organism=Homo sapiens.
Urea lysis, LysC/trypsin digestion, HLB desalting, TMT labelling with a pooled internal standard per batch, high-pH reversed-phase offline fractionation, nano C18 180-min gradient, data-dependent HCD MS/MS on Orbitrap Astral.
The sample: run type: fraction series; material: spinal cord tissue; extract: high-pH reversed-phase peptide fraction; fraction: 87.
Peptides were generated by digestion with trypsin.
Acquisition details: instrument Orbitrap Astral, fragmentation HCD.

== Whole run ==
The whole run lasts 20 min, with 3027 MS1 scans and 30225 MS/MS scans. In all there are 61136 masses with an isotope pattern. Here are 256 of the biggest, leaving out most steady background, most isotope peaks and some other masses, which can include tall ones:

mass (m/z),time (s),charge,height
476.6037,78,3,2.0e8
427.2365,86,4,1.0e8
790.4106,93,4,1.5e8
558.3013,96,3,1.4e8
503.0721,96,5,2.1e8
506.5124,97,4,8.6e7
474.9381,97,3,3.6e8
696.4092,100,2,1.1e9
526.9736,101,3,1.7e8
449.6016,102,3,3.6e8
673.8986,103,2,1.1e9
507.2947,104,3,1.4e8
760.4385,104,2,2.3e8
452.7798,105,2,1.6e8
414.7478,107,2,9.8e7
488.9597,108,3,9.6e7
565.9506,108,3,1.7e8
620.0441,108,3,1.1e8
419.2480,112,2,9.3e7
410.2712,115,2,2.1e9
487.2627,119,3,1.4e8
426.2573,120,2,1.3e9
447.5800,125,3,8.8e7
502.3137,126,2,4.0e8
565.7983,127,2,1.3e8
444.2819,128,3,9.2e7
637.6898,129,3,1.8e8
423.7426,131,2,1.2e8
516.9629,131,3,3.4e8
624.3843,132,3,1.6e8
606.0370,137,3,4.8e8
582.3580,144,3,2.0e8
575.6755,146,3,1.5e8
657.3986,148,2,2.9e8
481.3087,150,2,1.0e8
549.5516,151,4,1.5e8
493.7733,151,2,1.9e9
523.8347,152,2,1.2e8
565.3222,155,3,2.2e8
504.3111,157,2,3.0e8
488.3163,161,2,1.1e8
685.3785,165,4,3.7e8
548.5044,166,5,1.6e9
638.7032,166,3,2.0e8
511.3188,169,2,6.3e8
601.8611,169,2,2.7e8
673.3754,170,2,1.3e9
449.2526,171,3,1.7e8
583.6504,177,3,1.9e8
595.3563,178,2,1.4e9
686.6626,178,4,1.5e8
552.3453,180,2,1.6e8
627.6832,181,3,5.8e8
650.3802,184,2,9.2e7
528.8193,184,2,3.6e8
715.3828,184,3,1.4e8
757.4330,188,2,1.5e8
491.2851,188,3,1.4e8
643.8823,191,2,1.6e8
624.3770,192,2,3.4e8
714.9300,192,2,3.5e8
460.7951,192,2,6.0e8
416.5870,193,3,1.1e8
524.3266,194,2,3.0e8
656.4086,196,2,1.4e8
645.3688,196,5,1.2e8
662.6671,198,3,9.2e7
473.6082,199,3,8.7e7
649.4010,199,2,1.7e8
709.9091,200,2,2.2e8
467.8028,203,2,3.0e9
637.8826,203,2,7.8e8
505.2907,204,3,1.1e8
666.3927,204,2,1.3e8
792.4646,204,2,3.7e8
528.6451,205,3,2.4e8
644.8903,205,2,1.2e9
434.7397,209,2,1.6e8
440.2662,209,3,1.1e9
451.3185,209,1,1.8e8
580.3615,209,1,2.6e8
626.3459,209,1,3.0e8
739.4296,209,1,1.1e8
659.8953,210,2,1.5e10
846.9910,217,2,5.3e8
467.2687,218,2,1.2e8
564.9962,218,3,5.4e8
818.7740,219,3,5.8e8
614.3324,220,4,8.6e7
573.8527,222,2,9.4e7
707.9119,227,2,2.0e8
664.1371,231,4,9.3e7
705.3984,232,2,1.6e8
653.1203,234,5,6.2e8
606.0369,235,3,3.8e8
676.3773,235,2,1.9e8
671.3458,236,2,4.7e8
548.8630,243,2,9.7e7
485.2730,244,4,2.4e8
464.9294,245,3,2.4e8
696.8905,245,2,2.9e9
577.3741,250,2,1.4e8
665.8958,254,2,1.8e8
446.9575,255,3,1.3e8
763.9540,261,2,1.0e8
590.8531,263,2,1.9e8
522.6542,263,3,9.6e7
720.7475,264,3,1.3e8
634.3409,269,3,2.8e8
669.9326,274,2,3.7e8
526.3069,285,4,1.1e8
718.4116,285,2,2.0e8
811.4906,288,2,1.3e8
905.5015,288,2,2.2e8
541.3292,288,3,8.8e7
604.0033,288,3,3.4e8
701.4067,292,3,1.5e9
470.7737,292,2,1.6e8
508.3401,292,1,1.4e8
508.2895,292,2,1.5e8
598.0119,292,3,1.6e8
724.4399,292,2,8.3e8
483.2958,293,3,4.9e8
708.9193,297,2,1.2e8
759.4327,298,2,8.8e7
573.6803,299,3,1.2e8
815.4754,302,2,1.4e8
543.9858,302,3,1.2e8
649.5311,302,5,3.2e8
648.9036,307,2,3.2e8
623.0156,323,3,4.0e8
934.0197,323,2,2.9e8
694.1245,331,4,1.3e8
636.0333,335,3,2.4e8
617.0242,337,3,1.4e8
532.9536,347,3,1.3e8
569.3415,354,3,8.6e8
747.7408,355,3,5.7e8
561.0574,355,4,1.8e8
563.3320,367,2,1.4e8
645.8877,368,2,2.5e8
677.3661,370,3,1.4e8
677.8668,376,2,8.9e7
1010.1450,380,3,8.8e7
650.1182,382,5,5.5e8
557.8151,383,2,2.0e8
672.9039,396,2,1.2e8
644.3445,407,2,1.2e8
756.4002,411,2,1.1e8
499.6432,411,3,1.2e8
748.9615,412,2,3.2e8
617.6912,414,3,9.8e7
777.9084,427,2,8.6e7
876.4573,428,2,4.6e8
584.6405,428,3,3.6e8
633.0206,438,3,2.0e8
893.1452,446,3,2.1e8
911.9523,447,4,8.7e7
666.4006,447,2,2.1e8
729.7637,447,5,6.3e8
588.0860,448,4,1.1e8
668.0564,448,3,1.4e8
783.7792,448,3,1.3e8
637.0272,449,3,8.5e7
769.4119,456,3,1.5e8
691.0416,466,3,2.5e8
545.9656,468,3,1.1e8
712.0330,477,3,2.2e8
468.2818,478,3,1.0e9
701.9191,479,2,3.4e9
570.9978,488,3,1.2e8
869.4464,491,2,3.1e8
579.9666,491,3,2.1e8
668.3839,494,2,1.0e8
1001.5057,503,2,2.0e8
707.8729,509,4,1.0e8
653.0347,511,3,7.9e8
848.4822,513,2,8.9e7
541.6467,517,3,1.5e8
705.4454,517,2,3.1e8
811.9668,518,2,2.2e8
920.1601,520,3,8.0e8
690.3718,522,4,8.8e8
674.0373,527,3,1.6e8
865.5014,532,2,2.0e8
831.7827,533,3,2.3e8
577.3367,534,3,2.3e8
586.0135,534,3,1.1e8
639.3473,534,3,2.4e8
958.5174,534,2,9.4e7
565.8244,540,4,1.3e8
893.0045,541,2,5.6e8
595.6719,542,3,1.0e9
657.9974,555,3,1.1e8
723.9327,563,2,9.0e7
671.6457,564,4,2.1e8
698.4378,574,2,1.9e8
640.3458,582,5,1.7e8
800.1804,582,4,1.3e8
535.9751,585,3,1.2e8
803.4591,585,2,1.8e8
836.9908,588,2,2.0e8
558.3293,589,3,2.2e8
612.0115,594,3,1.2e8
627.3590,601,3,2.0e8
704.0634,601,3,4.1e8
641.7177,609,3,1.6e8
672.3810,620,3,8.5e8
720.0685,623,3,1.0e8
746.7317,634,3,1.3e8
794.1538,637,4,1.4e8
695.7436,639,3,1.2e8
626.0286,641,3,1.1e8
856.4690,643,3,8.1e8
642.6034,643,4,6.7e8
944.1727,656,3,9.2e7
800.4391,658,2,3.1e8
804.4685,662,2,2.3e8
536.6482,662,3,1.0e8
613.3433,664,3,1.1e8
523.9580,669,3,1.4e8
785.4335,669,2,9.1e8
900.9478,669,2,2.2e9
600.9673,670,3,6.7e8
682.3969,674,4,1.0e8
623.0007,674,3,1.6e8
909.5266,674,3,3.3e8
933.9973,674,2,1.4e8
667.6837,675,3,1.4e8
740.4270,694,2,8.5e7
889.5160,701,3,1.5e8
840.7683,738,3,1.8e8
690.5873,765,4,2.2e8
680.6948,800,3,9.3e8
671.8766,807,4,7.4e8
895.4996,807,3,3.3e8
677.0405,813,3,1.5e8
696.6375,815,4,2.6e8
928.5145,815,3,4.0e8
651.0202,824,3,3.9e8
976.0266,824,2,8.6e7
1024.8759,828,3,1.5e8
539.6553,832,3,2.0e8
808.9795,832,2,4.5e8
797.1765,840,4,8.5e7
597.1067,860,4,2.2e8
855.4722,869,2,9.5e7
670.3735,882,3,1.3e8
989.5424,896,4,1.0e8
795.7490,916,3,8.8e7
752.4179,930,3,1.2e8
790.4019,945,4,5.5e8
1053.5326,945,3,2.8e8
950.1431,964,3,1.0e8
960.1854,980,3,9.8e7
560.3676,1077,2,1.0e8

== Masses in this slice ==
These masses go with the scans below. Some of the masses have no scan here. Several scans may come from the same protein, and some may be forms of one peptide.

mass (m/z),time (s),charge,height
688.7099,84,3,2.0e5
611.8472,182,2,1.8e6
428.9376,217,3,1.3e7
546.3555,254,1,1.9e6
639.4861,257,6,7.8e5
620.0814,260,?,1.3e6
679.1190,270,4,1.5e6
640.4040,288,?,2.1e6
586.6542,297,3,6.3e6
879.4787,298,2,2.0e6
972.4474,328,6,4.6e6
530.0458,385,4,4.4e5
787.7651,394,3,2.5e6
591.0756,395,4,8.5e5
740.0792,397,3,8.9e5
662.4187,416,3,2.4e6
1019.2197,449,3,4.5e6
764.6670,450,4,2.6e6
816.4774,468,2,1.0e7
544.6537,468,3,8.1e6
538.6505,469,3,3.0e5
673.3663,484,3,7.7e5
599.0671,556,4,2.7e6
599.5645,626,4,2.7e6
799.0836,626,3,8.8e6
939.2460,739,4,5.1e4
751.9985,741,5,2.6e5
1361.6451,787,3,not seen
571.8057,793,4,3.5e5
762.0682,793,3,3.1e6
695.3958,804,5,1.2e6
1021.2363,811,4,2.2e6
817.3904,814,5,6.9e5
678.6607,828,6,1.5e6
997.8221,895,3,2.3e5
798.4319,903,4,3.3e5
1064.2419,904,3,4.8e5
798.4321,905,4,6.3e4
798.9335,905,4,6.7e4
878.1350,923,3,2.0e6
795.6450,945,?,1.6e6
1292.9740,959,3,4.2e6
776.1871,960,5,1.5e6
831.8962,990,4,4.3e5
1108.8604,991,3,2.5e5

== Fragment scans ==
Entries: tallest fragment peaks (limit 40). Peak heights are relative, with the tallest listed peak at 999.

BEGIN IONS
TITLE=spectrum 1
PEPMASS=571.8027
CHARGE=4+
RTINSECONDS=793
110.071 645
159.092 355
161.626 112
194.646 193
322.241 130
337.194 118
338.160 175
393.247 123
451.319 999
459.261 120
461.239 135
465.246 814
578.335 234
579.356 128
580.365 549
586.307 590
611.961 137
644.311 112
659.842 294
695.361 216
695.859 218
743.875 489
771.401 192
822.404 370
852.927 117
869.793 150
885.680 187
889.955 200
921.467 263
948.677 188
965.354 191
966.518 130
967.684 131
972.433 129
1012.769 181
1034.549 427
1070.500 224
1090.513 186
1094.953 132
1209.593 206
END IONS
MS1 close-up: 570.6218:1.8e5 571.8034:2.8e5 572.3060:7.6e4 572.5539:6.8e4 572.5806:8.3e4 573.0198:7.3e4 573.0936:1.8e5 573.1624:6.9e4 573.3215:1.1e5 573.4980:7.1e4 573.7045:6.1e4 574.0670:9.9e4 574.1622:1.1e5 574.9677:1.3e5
Match: (tmtpro)-C(cam)IEDVIHFAWEEK(tmtpro) [almost certain]
What each peak is: 110.071: imm H, 159.092: imm W, 451.319: y1, 465.246: b1, 578.335: b2, 580.365: y2, 586.307: b7 2+, 659.842: b8 2+, 695.361: b9 2+, 695.859: b9 2+ 13C, 822.404: b4, 852.927: b11 2+, 921.467: b5, 966.518: y5, 1034.549: b6

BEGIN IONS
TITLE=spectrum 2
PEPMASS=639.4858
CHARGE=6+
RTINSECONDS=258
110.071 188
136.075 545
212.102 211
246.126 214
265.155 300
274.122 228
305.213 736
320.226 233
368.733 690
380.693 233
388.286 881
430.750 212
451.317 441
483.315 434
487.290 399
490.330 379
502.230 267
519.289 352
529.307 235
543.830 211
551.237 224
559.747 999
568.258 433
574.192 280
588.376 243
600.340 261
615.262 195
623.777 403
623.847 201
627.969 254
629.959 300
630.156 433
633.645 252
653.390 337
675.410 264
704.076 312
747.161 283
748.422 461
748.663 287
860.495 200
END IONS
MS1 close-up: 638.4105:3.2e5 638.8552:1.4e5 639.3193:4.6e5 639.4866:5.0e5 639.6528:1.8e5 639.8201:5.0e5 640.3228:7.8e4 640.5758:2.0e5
Match: (tmtpro)-SHAC(cam)ENDQYGK(tmtpro)PGGC(cam)SDIC(cam)LLANSHK(tmtpro) via the M+1 peak [almost certain]
What each peak is: 110.071: imm H, 136.075: imm Y, 212.102: internal PGG, 246.126: internal IC(cam)-CO, 265.155: b2 2+, 274.122: internal IC(cam), 305.213: whole tag, 380.693: b4 2+, 430.750: y5 2+, 451.317: y1, 487.290: y6 2+, 490.330: internal GK(tmtpro), 502.230: b6 2+, 529.307: b2, 543.830: y7 2+, 551.237: b7-NH3 2+, 559.747: b7 2+, 574.192: internal PGGC(cam)SD, 588.376: y2, 600.340: b3, 615.262: b8-NH3 2+, 623.777: b8 2+, 623.847: y8 2+, 633.645: b11 3+, 653.390: internal YGK(tmtpro), 675.410: y3, 860.495: y5

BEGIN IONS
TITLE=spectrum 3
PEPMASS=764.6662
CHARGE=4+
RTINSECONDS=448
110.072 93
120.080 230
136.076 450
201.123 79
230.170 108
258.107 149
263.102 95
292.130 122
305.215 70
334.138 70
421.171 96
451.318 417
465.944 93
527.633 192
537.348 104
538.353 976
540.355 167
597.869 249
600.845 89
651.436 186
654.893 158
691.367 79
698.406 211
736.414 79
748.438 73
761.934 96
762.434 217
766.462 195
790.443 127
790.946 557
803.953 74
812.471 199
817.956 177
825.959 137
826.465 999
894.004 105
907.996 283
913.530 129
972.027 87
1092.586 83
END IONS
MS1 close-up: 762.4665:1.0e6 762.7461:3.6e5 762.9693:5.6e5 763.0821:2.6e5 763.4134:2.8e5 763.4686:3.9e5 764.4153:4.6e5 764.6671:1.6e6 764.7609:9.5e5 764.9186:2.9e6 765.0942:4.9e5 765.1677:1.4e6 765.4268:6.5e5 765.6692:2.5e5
Match: (tmtpro)-K(tmtpro)QTIDNSQGAYQEAFDISK(tmtpro) [almost certain]
What each peak is: 120.080: imm F, 136.076: imm Y, 201.123: internal IS, 258.107: internal QE, 263.102: internal FD, 292.130: internal YQ, 305.215: whole tag, 334.138: internal AFD, 421.171: internal YQE, 451.318: y1, 538.353: y2, 540.355: b4 2+, 597.869: b5 2+, 651.436: y3, 654.893: b6 2+, 698.406: b7 2+, 762.434: b8 2+, 766.462: y4, 790.946: b9 2+, 817.956: b10-NH3 2+, 826.465: b10 2+, 907.996: b11 2+, 913.530: y5, 972.027: b12 2+

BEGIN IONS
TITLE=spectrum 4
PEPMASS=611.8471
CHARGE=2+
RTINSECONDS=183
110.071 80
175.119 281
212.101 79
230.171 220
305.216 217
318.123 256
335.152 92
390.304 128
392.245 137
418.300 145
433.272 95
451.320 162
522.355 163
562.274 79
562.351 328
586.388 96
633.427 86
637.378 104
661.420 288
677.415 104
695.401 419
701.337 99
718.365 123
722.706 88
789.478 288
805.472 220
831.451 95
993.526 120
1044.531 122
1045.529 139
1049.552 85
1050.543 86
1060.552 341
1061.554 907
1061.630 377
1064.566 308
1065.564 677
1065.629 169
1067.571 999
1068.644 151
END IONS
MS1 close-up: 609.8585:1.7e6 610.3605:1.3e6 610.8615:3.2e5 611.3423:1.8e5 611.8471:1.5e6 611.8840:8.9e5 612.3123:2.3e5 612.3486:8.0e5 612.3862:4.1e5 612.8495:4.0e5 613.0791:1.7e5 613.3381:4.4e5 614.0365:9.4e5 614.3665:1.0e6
Match: (tmtpro)-SLGVQVC(cam)R [almost certain]
What each peak is: 175.119: y1, 305.216: whole tag, 318.123: y2-NH3, 335.152: y2, 392.245: b1, 562.274: y4, 562.351: b3, 633.427: a4, 661.420: b4, 701.337: y6-NH3, 718.365: y6, 789.478: b5, 831.451: y7

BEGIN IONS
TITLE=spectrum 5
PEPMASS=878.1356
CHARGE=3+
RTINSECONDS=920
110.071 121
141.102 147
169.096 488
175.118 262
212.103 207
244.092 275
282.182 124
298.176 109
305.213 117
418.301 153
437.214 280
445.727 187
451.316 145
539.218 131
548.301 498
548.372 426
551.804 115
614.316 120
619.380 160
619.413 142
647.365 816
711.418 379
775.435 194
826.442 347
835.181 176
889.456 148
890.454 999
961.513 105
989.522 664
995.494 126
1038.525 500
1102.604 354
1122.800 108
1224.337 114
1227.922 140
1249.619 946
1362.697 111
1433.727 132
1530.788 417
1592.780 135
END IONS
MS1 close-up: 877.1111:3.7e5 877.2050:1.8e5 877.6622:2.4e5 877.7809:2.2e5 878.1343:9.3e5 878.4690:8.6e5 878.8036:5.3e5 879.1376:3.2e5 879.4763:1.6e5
Match: (tmtpro)-ENVQDVLPALPNPDDYFLLR [almost certain]
What each peak is: 141.102: internal PA-CO, 169.096: internal PA, 175.118: y1, 212.103: internal PN, 244.092: internal QD, 282.182: internal LPA, 305.213: whole tag, 548.301: b2, 619.380: a3, 647.365: b3, 711.418: y5, 775.435: b4, 826.442: y6, 890.454: b5, 989.522: b6, 1038.525: y8, 1102.604: b7, 1249.619: y10, 1362.697: y11, 1433.727: y12, 1530.788: y13

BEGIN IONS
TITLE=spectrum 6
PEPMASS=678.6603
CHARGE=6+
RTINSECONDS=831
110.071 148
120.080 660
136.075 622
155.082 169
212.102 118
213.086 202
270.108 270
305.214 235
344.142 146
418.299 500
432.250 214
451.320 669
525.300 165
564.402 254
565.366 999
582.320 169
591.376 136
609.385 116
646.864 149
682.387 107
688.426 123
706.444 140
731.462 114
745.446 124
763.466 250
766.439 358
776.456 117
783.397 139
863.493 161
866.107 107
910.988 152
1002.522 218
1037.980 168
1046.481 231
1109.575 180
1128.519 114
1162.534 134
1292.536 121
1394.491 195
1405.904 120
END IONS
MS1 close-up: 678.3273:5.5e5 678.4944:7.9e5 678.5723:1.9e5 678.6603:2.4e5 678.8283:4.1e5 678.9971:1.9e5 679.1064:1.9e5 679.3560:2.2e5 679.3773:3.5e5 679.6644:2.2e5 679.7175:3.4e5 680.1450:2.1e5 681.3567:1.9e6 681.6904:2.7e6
Match: (tmtpro)-LFPNSLDQTDMHGDSEYNIMFGPDIC(cam)GPGTK(tmtpro) via the M+2 peak [highly likely]; alternatively (tmtpro)-LFPNSLDQTDMHGDSEYN(deam)IMFGPDIC(cam)GPGTK(tmtpro) via the M+1 peak [less likely]
A deamidated peptide is hard to tell from a heavier isotope of the unmodified one.
What each peak is (best match): 110.071: imm H, 120.080: imm F, 136.075: imm Y, 155.082: internal GP, 212.102: internal PN, 213.086: internal PD, 270.108: internal GPD, 305.214: whole tag, 418.299: b1, 451.320: y1, 565.366: b2, 591.376: y3-H2O, 609.385: y3, 688.426: y4-H2O, 706.444: y4, 745.446: y5-H2O, 763.466: y5, 776.456: b4, 783.397: y12-H2O 2+, 863.493: b5, 1037.980: b16-NH3 2+, 1046.481: b16 2+

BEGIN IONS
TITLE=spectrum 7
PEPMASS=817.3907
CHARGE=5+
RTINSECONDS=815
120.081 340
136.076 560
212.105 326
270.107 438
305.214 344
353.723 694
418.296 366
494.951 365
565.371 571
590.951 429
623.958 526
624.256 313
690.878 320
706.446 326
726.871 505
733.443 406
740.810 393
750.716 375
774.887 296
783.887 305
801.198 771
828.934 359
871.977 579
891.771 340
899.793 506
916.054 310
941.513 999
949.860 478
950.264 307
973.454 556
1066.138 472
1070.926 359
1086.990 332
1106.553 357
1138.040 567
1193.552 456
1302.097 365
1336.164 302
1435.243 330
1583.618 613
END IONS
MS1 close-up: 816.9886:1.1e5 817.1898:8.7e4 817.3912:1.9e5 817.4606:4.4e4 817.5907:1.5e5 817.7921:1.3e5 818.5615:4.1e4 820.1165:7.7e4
Match: (tmtpro)-LFPNSLDQTDMHGDSEYNIM(ox)FGPDIC(cam)GPGTK(tmtpro) via the M+2 peak [less likely]; alternatively (tmtpro)-LFPNSLDQTDM(ox)HGDSEYNIMFGPDIC(cam)GPGTK(tmtpro) via the M+2 peak [less likely]; alternatively (tmtpro)-LFPNSLDQTDMHGDSEYNIMFGP(ox)DIC(cam)GPGTK(tmtpro) via the M+2 peak [less likely]
Same sequence; the site is what is uncertain.
What each peak is (best match): 120.081: imm F, 136.076: imm Y, 270.107: internal GPD, 305.214: whole tag, 353.723: y4 2+, 418.296: b1, 565.371: b2, 706.446: y4, 726.871: y11 2+, 973.454: b15-NH3 2+

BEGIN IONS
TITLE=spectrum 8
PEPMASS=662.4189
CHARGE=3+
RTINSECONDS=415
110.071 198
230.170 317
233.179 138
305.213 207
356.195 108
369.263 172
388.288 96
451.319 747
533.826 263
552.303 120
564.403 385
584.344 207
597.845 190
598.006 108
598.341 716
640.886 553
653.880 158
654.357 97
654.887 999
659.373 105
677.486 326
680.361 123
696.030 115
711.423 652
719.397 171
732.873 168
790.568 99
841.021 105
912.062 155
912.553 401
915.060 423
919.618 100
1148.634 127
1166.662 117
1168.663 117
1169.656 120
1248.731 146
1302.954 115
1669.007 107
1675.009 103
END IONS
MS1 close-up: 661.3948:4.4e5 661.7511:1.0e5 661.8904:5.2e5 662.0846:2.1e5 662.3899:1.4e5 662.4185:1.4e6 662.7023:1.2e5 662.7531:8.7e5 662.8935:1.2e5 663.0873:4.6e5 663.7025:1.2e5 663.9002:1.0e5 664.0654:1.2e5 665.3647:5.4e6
Match: (tmtpro)-K(tmtpro)AEEELLLK(tmtpro) [almost certain]
What each peak is: 305.213: whole tag, 369.263: b1 2+, 451.319: y1, 533.826: b4 2+, 564.403: y2, 598.341: b5 2+, 654.887: b6 2+, 677.486: y3, 711.423: b7 2+, 790.568: y4, 919.618: y5, 1248.731: y8

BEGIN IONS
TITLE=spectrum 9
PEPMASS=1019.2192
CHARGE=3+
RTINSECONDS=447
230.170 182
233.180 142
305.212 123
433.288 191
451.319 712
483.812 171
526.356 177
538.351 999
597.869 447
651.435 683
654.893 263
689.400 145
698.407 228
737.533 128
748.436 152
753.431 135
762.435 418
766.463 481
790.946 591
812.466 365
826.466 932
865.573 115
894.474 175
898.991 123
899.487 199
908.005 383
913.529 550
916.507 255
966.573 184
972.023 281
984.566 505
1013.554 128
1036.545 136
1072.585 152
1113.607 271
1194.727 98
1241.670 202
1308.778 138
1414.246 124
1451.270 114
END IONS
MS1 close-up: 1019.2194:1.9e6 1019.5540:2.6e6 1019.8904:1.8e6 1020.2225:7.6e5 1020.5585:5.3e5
Same neutral mass as scan 3, in a different charge state and at about the same time. Recurring here: that scan's b10 2+, b11 2+, b12 2+, y1, y2, y3, y4 and y5.
Match: (tmtpro)-K(tmtpro)QTIDNSQGAYQEAFDISK(tmtpro) [almost certain]
What each peak is: 305.212: whole tag, 433.288: b2 2+, 451.319: y1, 483.812: b3 2+, 538.351: y2, 597.869: b5 2+, 651.435: y3, 654.893: b6 2+, 689.400: b7-H2O 2+, 698.407: b7 2+, 753.431: b8-H2O 2+, 762.435: b8 2+, 766.463: y4, 790.946: b9 2+, 826.466: b10 2+, 865.573: b2, 898.991: b11-H2O 2+, 899.487: b11-NH3 2+, 908.005: b11 2+, 913.529: y5, 972.023: b12 2+, 984.566: y6, 1013.554: parent-NH3 3+, 1036.545: b13 2+, 1113.607: y7, 1194.727: b5, 1241.670: y8, 1308.778: b6

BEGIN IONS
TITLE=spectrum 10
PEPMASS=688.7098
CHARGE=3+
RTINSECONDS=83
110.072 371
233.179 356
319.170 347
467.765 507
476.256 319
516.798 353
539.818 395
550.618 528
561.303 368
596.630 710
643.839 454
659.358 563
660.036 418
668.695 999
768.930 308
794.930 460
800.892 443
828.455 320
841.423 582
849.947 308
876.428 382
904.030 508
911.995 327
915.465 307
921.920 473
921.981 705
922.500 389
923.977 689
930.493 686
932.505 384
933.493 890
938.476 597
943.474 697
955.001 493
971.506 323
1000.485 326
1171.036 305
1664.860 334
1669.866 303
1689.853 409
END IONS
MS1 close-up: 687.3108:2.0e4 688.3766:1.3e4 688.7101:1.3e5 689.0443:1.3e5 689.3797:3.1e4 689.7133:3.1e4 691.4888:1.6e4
Match: no reliable match

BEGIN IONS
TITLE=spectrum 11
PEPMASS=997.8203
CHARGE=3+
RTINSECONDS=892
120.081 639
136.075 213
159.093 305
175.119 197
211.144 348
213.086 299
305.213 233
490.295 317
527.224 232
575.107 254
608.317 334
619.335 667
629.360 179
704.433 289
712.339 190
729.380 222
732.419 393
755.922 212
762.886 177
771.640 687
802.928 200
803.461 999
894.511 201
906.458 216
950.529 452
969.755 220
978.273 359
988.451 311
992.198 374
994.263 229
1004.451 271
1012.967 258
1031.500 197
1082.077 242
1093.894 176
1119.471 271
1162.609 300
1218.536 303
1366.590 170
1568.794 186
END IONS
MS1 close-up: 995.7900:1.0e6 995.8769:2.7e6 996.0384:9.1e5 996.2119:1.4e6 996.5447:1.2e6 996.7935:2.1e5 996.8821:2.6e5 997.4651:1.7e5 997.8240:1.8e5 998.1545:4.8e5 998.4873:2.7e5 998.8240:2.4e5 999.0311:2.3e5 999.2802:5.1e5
Match: (tmtpro)-GQELAFPLSPDWQVDYESYTWR [highly likely]
What each peak is: 120.081: imm F, 136.075: imm Y, 159.093: imm W, 175.119: y1, 211.144: internal PL, 213.086: internal PD, 305.213: whole tag, 490.295: b2, 527.224: internal PDWQ, 619.335: b3, 712.339: y5, 732.419: b4, 803.461: b5, 950.529: b6, 1004.451: y7, 1012.967: y16-NH3 2+, 1119.471: y8, 1218.536: y9

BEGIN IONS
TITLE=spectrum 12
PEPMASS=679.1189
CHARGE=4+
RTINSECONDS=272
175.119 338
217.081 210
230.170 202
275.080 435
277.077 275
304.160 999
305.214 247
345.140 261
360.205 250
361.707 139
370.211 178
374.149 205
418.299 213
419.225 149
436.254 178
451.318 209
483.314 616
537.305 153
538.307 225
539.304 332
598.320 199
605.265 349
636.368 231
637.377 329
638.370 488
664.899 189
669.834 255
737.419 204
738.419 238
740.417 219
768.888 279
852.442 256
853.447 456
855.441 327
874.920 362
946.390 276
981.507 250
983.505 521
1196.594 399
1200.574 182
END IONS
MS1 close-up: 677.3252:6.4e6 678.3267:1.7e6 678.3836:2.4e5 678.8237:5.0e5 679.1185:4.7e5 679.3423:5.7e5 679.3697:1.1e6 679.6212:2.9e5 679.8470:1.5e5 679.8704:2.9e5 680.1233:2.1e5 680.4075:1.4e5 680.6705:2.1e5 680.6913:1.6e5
Match: (tmtpro)-IK(tmtpro)DPDASK(tmtpro)PEDWDER [almost certain]
What each peak is: 175.119: y1, 304.160: y2, 305.214: whole tag, 418.299: b1, 483.314: b3 2+, 605.265: y4, 768.888: y10 2+, 874.920: y12 2+, 946.390: y7

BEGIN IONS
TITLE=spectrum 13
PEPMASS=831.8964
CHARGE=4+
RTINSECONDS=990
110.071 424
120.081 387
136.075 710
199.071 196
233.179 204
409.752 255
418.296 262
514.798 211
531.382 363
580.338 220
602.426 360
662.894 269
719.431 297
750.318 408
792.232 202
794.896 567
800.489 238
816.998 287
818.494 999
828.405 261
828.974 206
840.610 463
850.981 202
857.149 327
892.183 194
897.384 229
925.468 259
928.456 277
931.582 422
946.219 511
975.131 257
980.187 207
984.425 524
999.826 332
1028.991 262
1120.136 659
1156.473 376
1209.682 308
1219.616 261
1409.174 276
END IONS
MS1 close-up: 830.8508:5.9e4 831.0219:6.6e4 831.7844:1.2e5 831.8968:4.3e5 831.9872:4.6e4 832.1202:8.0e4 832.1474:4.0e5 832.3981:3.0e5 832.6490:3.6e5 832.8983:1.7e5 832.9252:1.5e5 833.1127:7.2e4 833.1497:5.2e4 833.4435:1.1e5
Match: (tmtpro)-LLASEIYDILQSSNMADGDSFNEMNSR [highly likely]
What each peak is: 120.081: imm F, 136.075: imm Y, 418.296: b1, 531.382: b2, 602.426: b3, 750.318: y6, 800.489: b5-H2O, 818.494: b5, 897.384: y7, 931.582: b6, 984.425: y8, 1156.473: y10, 1209.682: b8

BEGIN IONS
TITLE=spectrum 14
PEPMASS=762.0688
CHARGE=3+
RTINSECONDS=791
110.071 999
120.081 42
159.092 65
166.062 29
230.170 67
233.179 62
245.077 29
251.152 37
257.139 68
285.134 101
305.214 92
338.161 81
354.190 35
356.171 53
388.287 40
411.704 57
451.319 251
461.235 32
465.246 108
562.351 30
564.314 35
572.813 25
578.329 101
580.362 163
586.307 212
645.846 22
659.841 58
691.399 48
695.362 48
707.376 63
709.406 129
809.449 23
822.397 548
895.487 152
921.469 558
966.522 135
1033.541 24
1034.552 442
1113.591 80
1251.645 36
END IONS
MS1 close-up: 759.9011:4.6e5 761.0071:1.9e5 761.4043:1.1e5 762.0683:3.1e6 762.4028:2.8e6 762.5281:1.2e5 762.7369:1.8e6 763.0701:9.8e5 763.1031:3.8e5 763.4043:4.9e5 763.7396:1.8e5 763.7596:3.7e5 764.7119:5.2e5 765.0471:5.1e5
Same neutral mass as scan 1, at another charge and at about the same time. Recurring here: that scan's b5, b6, b7 2+, b8 2+, b9 2+, y1, y2 and y5.
Match: (tmtpro)-C(cam)IEDVIHFAWEEK(tmtpro) [almost certain]
What each peak is: 110.071: imm H, 120.081: imm F, 159.092: imm W, 245.077: internal ED, 251.152: internal IH, 257.139: internal HF-CO, 285.134: internal HF, 305.214: whole tag, 356.171: internal HFA, 451.319: y1, 465.246: b1, 562.351: y2-H2O, 578.329: b2, 580.362: y2, 586.307: b7 2+, 659.841: b8 2+, 691.399: y3-H2O, 695.362: b9 2+, 707.376: b3, 709.406: y3, 822.397: b4, 895.487: y4, 921.469: b5, 966.522: y5, 1034.552: b6, 1113.591: y6

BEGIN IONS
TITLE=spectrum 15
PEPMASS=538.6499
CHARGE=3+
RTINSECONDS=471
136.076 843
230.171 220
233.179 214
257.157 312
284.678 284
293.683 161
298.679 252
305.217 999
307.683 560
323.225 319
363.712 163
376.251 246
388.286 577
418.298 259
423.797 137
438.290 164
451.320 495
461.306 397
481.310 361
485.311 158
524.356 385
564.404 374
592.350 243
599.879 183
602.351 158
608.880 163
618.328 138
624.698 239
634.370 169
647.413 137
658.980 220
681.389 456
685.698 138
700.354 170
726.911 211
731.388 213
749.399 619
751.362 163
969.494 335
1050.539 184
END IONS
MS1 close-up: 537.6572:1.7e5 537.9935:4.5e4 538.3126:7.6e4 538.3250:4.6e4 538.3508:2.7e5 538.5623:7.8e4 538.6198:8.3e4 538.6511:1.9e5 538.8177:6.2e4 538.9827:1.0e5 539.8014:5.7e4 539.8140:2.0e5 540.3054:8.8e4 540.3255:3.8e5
Match: unassigned

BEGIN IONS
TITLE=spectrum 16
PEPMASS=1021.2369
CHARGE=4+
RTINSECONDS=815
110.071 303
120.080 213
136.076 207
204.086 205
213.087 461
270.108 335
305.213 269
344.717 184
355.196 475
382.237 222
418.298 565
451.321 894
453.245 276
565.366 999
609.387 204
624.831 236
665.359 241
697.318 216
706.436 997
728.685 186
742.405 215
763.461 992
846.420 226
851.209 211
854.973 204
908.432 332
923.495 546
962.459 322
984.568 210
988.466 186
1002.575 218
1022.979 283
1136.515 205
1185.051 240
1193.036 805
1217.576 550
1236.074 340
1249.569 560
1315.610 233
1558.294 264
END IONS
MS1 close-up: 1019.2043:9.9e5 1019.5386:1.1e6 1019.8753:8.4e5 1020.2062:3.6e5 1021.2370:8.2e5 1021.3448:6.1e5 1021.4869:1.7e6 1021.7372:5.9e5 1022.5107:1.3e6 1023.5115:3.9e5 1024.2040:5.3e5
Match: (tmtpro)-LFPNSLDQTDM(ox)HGDSEYNIMFGPDIC(cam)GPGTK(tmtpro) via the M+1 peak [about even]; alternatively (tmtpro)-LFP(ox)NSLDQTDMHGDSEYNIMFGPDIC(cam)GPGTK(tmtpro) via the M+1 peak [less likely]
Same sequence; the site is what is uncertain.
What each peak is (best match): 110.071: imm H, 120.080: imm F, 136.076: imm Y, 213.087: internal PD, 270.108: internal GPD, 305.213: whole tag, 344.717: y4-H2O 2+, 382.237: y5 2+, 418.298: b1, 451.321: y1, 453.245: y6-H2O 2+, 565.366: b2, 609.387: y3, 624.831: y9 2+, 706.436: y4, 763.461: y5, 923.495: y6, 1193.036: b18 2+, 1249.569: b19 2+

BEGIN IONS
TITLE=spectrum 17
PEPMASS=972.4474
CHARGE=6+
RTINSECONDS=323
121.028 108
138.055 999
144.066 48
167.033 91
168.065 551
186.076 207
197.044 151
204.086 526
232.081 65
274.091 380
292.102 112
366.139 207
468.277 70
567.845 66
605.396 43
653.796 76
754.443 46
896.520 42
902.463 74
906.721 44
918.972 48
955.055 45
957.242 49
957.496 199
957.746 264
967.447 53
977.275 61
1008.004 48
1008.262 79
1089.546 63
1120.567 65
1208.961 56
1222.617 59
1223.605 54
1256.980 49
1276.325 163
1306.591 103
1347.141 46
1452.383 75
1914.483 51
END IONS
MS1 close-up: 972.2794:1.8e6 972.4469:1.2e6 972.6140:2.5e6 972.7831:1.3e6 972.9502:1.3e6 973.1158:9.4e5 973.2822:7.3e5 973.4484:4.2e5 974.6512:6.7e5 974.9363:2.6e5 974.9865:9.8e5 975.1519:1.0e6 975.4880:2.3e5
Match: unassigned

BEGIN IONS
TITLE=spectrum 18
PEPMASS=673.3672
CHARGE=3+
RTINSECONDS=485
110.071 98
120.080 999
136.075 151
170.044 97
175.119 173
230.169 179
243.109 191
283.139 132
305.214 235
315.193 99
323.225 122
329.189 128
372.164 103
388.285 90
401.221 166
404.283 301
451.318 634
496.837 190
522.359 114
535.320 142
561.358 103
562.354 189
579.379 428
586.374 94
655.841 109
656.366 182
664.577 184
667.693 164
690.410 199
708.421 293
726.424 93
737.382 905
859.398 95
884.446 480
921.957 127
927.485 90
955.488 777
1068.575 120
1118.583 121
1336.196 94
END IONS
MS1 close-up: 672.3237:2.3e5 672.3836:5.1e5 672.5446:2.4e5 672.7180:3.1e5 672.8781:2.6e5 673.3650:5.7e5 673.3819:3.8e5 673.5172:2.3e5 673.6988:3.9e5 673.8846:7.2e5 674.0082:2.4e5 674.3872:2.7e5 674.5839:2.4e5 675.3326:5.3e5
Match: (tmtpro)-VMSDFAINQEQK(tmtpro) [almost certain]
What each peak is: 120.080: imm F, 243.109: internal NQ, 305.214: whole tag, 404.283: b1, 451.318: y1, 535.320: b2, 562.354: y2-NH3, 579.379: y2, 667.693: parent-NH3 3+, 690.410: y3-H2O, 708.421: y3, 737.382: b4, 884.446: b5, 955.488: b6, 1068.575: b7

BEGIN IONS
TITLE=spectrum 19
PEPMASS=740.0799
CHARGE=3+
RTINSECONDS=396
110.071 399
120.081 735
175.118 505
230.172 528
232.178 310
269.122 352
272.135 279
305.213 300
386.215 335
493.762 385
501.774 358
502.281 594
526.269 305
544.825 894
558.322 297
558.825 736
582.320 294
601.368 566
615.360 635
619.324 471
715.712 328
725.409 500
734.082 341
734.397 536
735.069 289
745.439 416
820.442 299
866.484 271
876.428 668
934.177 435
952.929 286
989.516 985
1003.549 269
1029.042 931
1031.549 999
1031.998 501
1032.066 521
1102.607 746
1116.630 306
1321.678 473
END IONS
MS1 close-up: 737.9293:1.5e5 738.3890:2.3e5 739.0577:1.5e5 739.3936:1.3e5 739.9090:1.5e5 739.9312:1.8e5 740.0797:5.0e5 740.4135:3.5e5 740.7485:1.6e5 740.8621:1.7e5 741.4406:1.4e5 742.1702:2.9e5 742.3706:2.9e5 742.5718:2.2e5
Match: (tmtpro)-VREEGQLILFQNTPNR [almost certain]
What each peak is: 120.081: imm F, 175.118: y1, 272.135: y2-NH3, 305.213: whole tag, 386.215: y3, 493.762: b6-NH3 2+, 502.281: b6 2+, 558.825: b7 2+, 615.360: b8 2+, 734.082: parent-H2O 3+, 734.397: parent-NH3 3+, 745.439: b10 2+, 866.484: b12 2+, 876.428: y7, 989.516: y8, 1003.549: b6, 1102.607: y9, 1116.630: b7

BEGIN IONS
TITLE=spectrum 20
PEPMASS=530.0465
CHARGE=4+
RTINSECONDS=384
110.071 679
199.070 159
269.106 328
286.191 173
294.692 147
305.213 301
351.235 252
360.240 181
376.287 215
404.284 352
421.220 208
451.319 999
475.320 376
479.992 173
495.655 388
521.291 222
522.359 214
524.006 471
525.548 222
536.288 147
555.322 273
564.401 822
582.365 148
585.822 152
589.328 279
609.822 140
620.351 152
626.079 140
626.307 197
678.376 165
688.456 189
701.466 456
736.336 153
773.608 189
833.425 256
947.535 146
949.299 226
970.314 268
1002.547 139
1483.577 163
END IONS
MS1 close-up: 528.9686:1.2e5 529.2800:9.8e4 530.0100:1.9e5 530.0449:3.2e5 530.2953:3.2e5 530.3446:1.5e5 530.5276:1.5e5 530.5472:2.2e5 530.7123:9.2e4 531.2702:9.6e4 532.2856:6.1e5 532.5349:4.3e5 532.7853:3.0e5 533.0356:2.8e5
Match: (tmtpro)-DTVC(cam)SGVTSAVNVAK(tmtpro) via the M+1 peak [less likely]
What each peak is: 305.213: whole tag, 451.319: y1, 521.291: b2, 522.359: y2, 525.548: parent-NH3 4+, 620.351: b3

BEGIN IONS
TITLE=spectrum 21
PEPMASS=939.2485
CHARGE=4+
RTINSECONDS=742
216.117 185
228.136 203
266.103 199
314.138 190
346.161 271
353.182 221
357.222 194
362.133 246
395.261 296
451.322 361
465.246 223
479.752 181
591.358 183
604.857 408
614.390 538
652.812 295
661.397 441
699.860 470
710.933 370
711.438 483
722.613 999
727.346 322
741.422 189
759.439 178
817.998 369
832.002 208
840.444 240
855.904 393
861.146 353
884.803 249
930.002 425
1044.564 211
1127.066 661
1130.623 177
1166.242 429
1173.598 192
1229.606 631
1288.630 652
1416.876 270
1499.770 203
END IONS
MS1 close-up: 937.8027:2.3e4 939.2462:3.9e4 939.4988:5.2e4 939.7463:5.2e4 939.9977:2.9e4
Match: (tmtpro)-K(tmtpro)GDGEILVELVQYC(cam)HTQMDVTDYK(tmtpro) [highly likely]
What each peak is: 451.322: y1, 604.857: b6 2+, 614.390: y2, 661.397: b7 2+, 710.933: b8 2+, 711.438: b8 2+ 13C, 832.002: b10 2+, 1044.564: y6

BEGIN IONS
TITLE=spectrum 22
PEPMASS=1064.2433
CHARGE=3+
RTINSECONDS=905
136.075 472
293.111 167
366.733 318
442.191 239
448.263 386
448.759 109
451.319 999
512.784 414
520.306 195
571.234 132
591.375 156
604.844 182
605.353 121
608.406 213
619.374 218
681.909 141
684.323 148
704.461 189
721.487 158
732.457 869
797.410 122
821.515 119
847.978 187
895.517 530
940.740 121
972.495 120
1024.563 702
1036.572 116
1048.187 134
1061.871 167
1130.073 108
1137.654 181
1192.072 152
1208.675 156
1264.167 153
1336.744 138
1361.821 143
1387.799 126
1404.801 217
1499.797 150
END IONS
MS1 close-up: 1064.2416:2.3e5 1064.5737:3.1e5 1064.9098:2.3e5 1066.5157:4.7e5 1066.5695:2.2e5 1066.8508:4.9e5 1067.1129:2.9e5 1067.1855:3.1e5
Match: (tmtpro)-TNVLYELAQYASEPSEQELLR(cit)K(tmtpro) [highly likely]
What each peak is: 136.075: imm Y, 293.111: internal YE, 442.191: internal PSEQ, 451.319: y1, 520.306: b2, 571.234: internal PSEQE, 591.375: a3, 608.406: y2, 619.374: b3, 684.323: internal PSEQEL, 704.461: y3-NH3, 721.487: y3, 732.457: b4, 895.517: b5, 1024.563: b6, 1137.654: b7, 1208.675: b8, 1336.744: b9, 1404.801: y9, 1499.797: b10

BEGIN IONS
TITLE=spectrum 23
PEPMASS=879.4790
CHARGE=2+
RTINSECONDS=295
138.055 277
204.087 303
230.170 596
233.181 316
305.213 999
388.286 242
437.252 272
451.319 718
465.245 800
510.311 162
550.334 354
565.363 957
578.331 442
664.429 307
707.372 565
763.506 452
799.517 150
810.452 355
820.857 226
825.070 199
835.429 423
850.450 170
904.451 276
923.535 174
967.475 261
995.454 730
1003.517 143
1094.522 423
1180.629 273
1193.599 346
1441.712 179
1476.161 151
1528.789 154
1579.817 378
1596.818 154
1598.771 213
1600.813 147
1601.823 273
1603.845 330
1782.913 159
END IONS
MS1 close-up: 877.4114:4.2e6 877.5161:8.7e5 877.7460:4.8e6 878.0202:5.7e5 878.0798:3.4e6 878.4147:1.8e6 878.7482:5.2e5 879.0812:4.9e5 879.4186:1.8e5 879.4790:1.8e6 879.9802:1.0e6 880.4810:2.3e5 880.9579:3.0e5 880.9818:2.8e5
Match: (tmtpro)-C(cam)LEGAC(cam)VVNK(tmtpro) [almost certain]
What each peak is: 305.213: whole tag, 437.252: a1, 451.319: y1, 465.245: b1, 550.334: a2, 565.363: y2, 578.331: b2, 664.429: y3, 707.372: b3, 763.506: y4, 835.429: b5, 923.535: y5, 995.454: b6, 1094.522: b7, 1180.629: y8, 1193.599: b8

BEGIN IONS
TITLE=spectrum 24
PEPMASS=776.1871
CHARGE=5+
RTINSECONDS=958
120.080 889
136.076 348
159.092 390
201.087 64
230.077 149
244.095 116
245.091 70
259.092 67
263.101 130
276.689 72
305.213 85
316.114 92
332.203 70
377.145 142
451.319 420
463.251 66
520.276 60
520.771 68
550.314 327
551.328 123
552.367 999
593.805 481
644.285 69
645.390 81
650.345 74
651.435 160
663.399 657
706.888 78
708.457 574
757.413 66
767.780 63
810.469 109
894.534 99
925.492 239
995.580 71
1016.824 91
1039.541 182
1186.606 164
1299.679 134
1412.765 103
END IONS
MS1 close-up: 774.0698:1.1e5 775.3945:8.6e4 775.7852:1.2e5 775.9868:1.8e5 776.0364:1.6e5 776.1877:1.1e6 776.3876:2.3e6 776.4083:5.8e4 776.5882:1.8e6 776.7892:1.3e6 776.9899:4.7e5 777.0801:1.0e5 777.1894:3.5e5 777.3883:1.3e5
Match: (tmtpro)-SGTIFDNFLITNDEAYAEEFGNETWGVTK(tmtpro) [almost certain]
What each peak is: 120.080: imm F, 136.076: imm Y, 159.092: imm W, 201.087: internal EA, 230.077: internal DN, 259.092: internal EE, 263.101: internal FD, 276.689: y2 2+, 305.213: whole tag, 316.114: internal DEA, 377.145: internal FDN, 451.319: y1, 550.314: b3, 552.367: y2, 645.390: b4-H2O, 651.435: y3, 663.399: b4, 708.457: y4, 810.469: b5, 894.534: y5, 925.492: b6, 995.580: y6, 1039.541: b7, 1186.606: b8, 1299.679: b9, 1412.765: b10

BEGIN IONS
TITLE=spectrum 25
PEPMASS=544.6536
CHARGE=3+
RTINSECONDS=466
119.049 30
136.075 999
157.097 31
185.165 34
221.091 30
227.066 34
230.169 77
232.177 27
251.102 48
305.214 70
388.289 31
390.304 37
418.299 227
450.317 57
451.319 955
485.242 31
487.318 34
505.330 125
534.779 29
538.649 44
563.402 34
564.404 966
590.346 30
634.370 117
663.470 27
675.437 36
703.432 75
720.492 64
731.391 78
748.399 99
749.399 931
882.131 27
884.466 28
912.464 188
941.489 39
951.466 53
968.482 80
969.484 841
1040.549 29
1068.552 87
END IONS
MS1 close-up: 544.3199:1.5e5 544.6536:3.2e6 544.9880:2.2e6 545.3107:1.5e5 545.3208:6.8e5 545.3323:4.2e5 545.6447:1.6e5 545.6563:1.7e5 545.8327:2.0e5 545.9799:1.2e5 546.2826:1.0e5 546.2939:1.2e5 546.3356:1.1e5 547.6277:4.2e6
Match: (tmtpro)-LSEDYGVLK(tmtpro) [almost certain]
What each peak is: 136.075: imm Y, 157.097: internal GV, 221.091: internal YG, 305.214: whole tag, 390.304: a1, 418.299: b1, 451.319: y1, 487.318: b2-H2O, 505.330: b2, 538.649: parent-H2O 3+, 564.404: y2, 634.370: b3, 663.470: y3, 720.492: y4, 731.391: b4-H2O, 749.399: b4, 884.466: a5, 912.464: b5, 941.489: a6, 951.466: b6-H2O, 969.484: b6, 1068.552: b7

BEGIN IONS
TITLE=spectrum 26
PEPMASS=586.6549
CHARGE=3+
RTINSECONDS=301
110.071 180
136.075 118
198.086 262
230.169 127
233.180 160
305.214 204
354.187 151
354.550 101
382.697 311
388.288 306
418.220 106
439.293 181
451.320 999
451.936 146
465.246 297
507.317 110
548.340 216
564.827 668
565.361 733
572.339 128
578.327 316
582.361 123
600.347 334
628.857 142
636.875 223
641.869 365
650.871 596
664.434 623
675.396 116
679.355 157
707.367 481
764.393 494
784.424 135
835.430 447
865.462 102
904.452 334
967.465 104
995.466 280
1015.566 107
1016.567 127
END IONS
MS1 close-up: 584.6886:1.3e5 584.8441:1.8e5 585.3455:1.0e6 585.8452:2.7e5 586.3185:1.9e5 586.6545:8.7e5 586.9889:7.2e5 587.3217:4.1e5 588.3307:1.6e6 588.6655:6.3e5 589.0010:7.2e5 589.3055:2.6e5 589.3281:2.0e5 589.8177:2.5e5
Same neutral mass as scan 23, in a different charge state and at about the same time. The peaks in common include that scan's b1, b2, b3, b5, b6, y1, y2 and y3.
Match: (tmtpro)-C(cam)LEGAC(cam)VVNK(tmtpro) [almost certain]
What each peak is: 305.214: whole tag, 451.320: y1, 465.246: b1, 548.340: y2-NH3, 565.361: y2, 578.327: b2, 664.434: y3, 707.367: b3, 764.393: b4, 835.430: b5, 967.465: a6, 995.466: b6

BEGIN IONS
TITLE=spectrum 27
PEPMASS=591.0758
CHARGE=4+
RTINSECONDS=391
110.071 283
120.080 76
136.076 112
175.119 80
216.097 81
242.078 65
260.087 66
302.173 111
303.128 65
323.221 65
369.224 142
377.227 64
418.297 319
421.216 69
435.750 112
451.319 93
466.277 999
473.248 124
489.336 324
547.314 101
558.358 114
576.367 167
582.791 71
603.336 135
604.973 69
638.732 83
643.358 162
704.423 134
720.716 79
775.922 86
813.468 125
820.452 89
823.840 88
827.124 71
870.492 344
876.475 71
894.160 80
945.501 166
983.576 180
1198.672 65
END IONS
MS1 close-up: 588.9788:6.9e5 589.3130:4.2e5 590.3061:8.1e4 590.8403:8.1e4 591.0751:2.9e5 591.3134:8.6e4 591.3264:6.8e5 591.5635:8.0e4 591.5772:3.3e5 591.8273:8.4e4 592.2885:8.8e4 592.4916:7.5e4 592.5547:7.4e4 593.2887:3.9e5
Match: (tmtpro)-LASQGDSISSQLGPIHPPPR [almost certain]
What each peak is: 110.071: imm H, 175.119: y1, 216.097: internal SQ, 242.078: internal GDS-H2O, 260.087: internal GDS, 302.173: y5 2+, 303.128: internal SSQ, 369.224: y3, 418.297: b1, 435.750: y8 2+, 466.277: y4, 489.336: b2, 558.358: b3-H2O, 576.367: b3, 603.336: y5, 643.358: y12 2+, 704.423: b4, 813.468: y7, 870.492: y8, 876.475: b6, 945.501: b7-H2O, 983.576: y9, 1198.672: y11

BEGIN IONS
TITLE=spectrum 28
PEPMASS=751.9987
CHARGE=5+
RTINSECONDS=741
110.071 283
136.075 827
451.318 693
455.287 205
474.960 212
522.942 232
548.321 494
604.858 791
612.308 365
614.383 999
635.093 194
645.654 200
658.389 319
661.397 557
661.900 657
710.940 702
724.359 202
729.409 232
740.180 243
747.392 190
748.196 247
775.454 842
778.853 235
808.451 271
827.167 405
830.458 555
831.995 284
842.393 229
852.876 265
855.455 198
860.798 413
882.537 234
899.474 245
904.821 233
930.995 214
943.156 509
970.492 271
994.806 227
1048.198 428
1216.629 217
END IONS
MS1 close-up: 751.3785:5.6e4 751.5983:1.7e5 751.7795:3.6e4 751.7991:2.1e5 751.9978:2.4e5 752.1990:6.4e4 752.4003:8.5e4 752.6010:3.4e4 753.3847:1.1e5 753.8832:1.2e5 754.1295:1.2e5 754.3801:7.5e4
Match: (tmtpro)-K(tmtpro)GDGEILVELVQYC(cam)HTQMDVTDYK(tmtpro) via the M+2 peak [highly likely]
What each peak is: 110.071: imm H, 136.075: imm Y, 451.318: y1, 455.287: b3 2+, 548.321: b5 2+, 604.858: b6 2+, 614.383: y2, 661.397: b7 2+, 661.900: b7 2+ 13C, 710.940: b8 2+, 729.409: y3, 748.196: parent-NH3 5+, 775.454: b9 2+, 830.458: y4, 831.995: b10 2+, 842.393: y11-H2O 2+

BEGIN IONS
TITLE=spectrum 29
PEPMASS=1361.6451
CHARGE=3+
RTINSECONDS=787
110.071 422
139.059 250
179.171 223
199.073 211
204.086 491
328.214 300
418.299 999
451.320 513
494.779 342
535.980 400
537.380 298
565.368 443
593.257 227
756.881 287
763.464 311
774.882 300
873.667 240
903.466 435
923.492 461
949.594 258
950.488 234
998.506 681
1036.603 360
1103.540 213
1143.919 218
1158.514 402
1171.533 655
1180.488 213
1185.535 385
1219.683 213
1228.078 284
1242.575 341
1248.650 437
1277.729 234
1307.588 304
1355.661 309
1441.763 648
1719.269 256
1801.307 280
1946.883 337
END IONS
Match: (tmtpro)-LFPNSLDQTDMHGDSEYNIM(ox)FGPDIC(cam)GPGTK(tmtpro) via the M+2 peak [less likely]; alternatively (tmtpro)-LFPNSLDQTDMHGDSEYN(deam)IM(ox)FGPDIC(cam)GPGTK(tmtpro) via the M+1 peak [less likely]; alternatively (tmtpro)-LFPNSLDQTDM(ox)HGDSEYNIMFGPDIC(cam)GPGTK(tmtpro) via the M+2 peak [less likely]
What each peak is (best match): 110.071: imm H, 418.299: b1, 451.320: y1, 537.380: a2, 565.368: b2, 763.464: y5, 923.492: y6, 1103.540: y17 2+, 1248.650: y9

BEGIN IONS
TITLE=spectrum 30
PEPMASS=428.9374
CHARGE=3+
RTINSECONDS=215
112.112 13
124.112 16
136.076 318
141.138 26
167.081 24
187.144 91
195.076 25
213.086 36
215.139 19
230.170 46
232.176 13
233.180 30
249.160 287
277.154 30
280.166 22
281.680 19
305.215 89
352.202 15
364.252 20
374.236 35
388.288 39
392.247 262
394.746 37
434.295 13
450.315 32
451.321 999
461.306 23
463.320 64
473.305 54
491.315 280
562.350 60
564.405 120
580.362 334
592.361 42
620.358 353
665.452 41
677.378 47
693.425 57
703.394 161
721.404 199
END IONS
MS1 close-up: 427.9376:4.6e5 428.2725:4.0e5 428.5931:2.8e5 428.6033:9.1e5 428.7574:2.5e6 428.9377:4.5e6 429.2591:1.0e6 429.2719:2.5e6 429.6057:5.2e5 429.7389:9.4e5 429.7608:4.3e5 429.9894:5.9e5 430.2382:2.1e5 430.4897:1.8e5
Match: unidentified

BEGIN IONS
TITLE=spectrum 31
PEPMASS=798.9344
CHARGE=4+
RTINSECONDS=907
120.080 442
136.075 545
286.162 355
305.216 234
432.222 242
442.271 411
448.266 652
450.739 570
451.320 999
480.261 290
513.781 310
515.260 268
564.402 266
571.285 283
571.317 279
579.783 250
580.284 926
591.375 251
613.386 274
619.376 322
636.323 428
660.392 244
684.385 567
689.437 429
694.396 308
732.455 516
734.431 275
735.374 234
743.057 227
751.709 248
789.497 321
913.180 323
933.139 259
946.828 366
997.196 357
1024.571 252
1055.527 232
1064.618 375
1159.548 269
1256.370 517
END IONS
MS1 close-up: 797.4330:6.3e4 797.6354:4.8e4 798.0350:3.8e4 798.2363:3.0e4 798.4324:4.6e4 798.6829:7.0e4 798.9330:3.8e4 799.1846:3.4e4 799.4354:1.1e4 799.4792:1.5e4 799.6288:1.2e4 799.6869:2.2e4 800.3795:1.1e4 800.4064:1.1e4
Match: (tmtpro)-TNVLYELAQ(deam)YASEPSEQELLRK(tmtpro) via the M+2 peak [less likely]; alternatively (tmtpro)-TNVLYELAQYASEPSEQ(deam)ELLRK(tmtpro) via the M+2 peak [less likely]
What each peak is (best match): 136.075: imm Y, 305.216: whole tag, 451.320: y1, 591.375: a3, 619.376: b3, 732.455: b4, 1024.571: b6

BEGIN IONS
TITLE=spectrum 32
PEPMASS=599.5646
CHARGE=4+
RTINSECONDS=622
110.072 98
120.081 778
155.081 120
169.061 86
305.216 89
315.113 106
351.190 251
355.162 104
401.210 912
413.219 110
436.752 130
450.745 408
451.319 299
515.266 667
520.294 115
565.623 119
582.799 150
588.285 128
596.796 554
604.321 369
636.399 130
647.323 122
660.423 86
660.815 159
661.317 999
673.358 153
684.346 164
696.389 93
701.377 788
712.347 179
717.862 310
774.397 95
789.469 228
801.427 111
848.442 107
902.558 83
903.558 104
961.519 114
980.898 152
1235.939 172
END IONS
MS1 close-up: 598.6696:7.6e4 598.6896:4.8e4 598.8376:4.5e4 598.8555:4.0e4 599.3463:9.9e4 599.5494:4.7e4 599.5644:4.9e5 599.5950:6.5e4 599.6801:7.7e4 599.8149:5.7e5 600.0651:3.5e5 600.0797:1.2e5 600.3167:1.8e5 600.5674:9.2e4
Match: (tmtpro)-GSSHQVEYEILFPGC(cam)VLR [almost certain]
What each peak is: 110.072: imm H, 120.081: imm F, 155.081: internal PG, 315.113: internal PGC(cam), 351.190: y6 2+, 401.210: b5 2+, 450.745: b6 2+, 515.266: b7 2+, 588.285: b8-NH3 2+, 596.796: b8 2+, 604.321: y5, 661.317: b9 2+, 673.358: b4, 684.346: y6-NH3, 701.377: y6, 717.862: b10 2+, 774.397: b11 2+, 848.442: y7, 961.519: y8

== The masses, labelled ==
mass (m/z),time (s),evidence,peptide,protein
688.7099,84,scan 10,no label,-
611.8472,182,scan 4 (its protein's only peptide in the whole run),(tmtpro)-SLGVQVC(cam)R,FLAD1 (rests on one peptide)
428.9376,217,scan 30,no label,-
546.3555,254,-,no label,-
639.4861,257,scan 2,(tmtpro)-SHAC(cam)ENDQYGK(tmtpro)PGGC(cam)SDIC(cam)LLANSHK(tmtpro) via the M+1 peak,LRP1
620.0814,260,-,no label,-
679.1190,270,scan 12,(tmtpro)-IK(tmtpro)DPDASK(tmtpro)PEDWDER,CALR
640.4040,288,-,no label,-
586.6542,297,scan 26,(tmtpro)-C(cam)LEGAC(cam)VVNK(tmtpro),LRP1
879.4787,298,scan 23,(tmtpro)-C(cam)LEGAC(cam)VVNK(tmtpro),LRP1
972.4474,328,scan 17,no label,-
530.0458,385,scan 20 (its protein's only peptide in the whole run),(tmtpro)-DTVC(cam)SGVTSAVNVAK(tmtpro) via the M+1 peak (only a guess),"PLIN4, if the peptide is right (rests on one peptide)"
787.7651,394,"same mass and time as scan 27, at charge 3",(tmtpro)-LASQGDSISSQLGPIHPPPR,KHSRP
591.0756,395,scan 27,(tmtpro)-LASQGDSISSQLGPIHPPPR,KHSRP
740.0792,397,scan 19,(tmtpro)-VREEGQLILFQNTPNR,PLA2G6
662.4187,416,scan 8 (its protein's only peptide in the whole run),(tmtpro)-K(tmtpro)AEEELLLK(tmtpro),MAP7D2 (rests on one peptide)
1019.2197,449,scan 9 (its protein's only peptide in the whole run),(tmtpro)-K(tmtpro)QTIDNSQGAYQEAFDISK(tmtpro),YWHAQ (rests on one peptide)
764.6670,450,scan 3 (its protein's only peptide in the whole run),(tmtpro)-K(tmtpro)QTIDNSQGAYQEAFDISK(tmtpro),YWHAQ (rests on one peptide)
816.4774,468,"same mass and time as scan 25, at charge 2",(tmtpro)-LSEDYGVLK(tmtpro),PRDX2
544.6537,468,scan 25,(tmtpro)-LSEDYGVLK(tmtpro),PRDX2
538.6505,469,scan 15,no label,-
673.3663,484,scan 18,(tmtpro)-VMSDFAINQEQK(tmtpro),PTCD3
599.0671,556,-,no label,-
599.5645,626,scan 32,(tmtpro)-GSSHQVEYEILFPGC(cam)VLR,SEC14L2 (or a close relative)
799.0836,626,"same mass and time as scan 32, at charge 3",(tmtpro)-GSSHQVEYEILFPGC(cam)VLR,SEC14L2 (or a close relative)
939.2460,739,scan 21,(tmtpro)-K(tmtpro)GDGEILVELVQYC(cam)HTQMDVTDYK(tmtpro),PLA2G6
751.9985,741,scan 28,(tmtpro)-K(tmtpro)GDGEILVELVQYC(cam)HTQMDVTDYK(tmtpro) via the M+2 peak,PLA2G6
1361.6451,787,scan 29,(tmtpro)-LFPNSLDQTDMHGDSEYNIM(ox)FGPDIC(cam)GPGTK(tmtpro) via the M+2 peak (modification uncertain),CALR
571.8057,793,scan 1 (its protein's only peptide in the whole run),(tmtpro)-C(cam)IEDVIHFAWEEK(tmtpro),GPT2 (rests on one peptide)
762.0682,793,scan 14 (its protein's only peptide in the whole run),(tmtpro)-C(cam)IEDVIHFAWEEK(tmtpro),GPT2 (rests on one peptide)
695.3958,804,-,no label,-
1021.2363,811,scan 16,(tmtpro)-LFPNSLDQTDM(ox)HGDSEYNIMFGPDIC(cam)GPGTK(tmtpro) via the M+1 peak (site uncertain),CALR
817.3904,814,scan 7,(tmtpro)-LFPNSLDQTDMHGDSEYNIM(ox)FGPDIC(cam)GPGTK(tmtpro) via the M+2 peak (only a guess),"CALR, if the peptide is right"
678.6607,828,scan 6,(tmtpro)-LFPNSLDQTDMHGDSEYNIMFGPDIC(cam)GPGTK(tmtpro) via the M+2 peak,CALR
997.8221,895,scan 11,(tmtpro)-GQELAFPLSPDWQVDYESYTWR,EEF1G
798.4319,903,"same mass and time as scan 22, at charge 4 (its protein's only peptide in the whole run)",(tmtpro)-TNVLYELAQYASEPSEQELLR(cit)K(tmtpro),POR (rests on one peptide)
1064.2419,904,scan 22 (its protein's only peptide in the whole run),(tmtpro)-TNVLYELAQYASEPSEQELLR(cit)K(tmtpro),POR (rests on one peptide)
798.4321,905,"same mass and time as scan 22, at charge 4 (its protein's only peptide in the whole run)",(tmtpro)-TNVLYELAQYASEPSEQELLR(cit)K(tmtpro),POR (rests on one peptide)
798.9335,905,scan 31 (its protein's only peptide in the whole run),(tmtpro)-TNVLYELAQ(deam)YASEPSEQELLRK(tmtpro) via the M+2 peak (only a guess),"POR, if the peptide is right (rests on one peptide)"
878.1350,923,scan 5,(tmtpro)-ENVQDVLPALPNPDDYFLLR,SEC14L2 (or a close relative)
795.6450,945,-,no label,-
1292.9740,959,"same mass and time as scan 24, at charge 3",(tmtpro)-SGTIFDNFLITNDEAYAEEFGNETWGVTK(tmtpro),CALR
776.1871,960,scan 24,(tmtpro)-SGTIFDNFLITNDEAYAEEFGNETWGVTK(tmtpro),CALR
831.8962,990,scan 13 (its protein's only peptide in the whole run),(tmtpro)-LLASEIYDILQSSNMADGDSFNEMNSR,ARMC1 (rests on one peptide)
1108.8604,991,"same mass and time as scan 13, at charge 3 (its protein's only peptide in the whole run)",(tmtpro)-LLASEIYDILQSSNMADGDSFNEMNSR,ARMC1 (rests on one peptide)

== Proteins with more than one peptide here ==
- Scans 2, 23 and 26: 2 peptides of Prolow-density lipoprotein receptor-related protein 1 (LRP1, Q07954). These scans cover residues 475-500 and 4347-4356 of its 4544 residues.
- Scans 5 and 32: 2 peptides of SEC14-like protein 2 (SEC14L2, O76054). These scans cover residues 21-40 and 287-304 of its 403 residues. Each could also come from a close relative.
- Scans 6, 12, 16, 24 and 29: 3 peptides of Calreticulin (CALR, P27797). These scans cover residues 112-142, 208-222 and 323-351 of its 417 residues. Scan 7 may belong here too.
- Scans 19, 21 and 28: 2 peptides of 85/88 kDa calcium-independent phospholipase A2 (PLA2G6, O60733). These scans cover residues 38-53 and 162-185 of its 806 residues.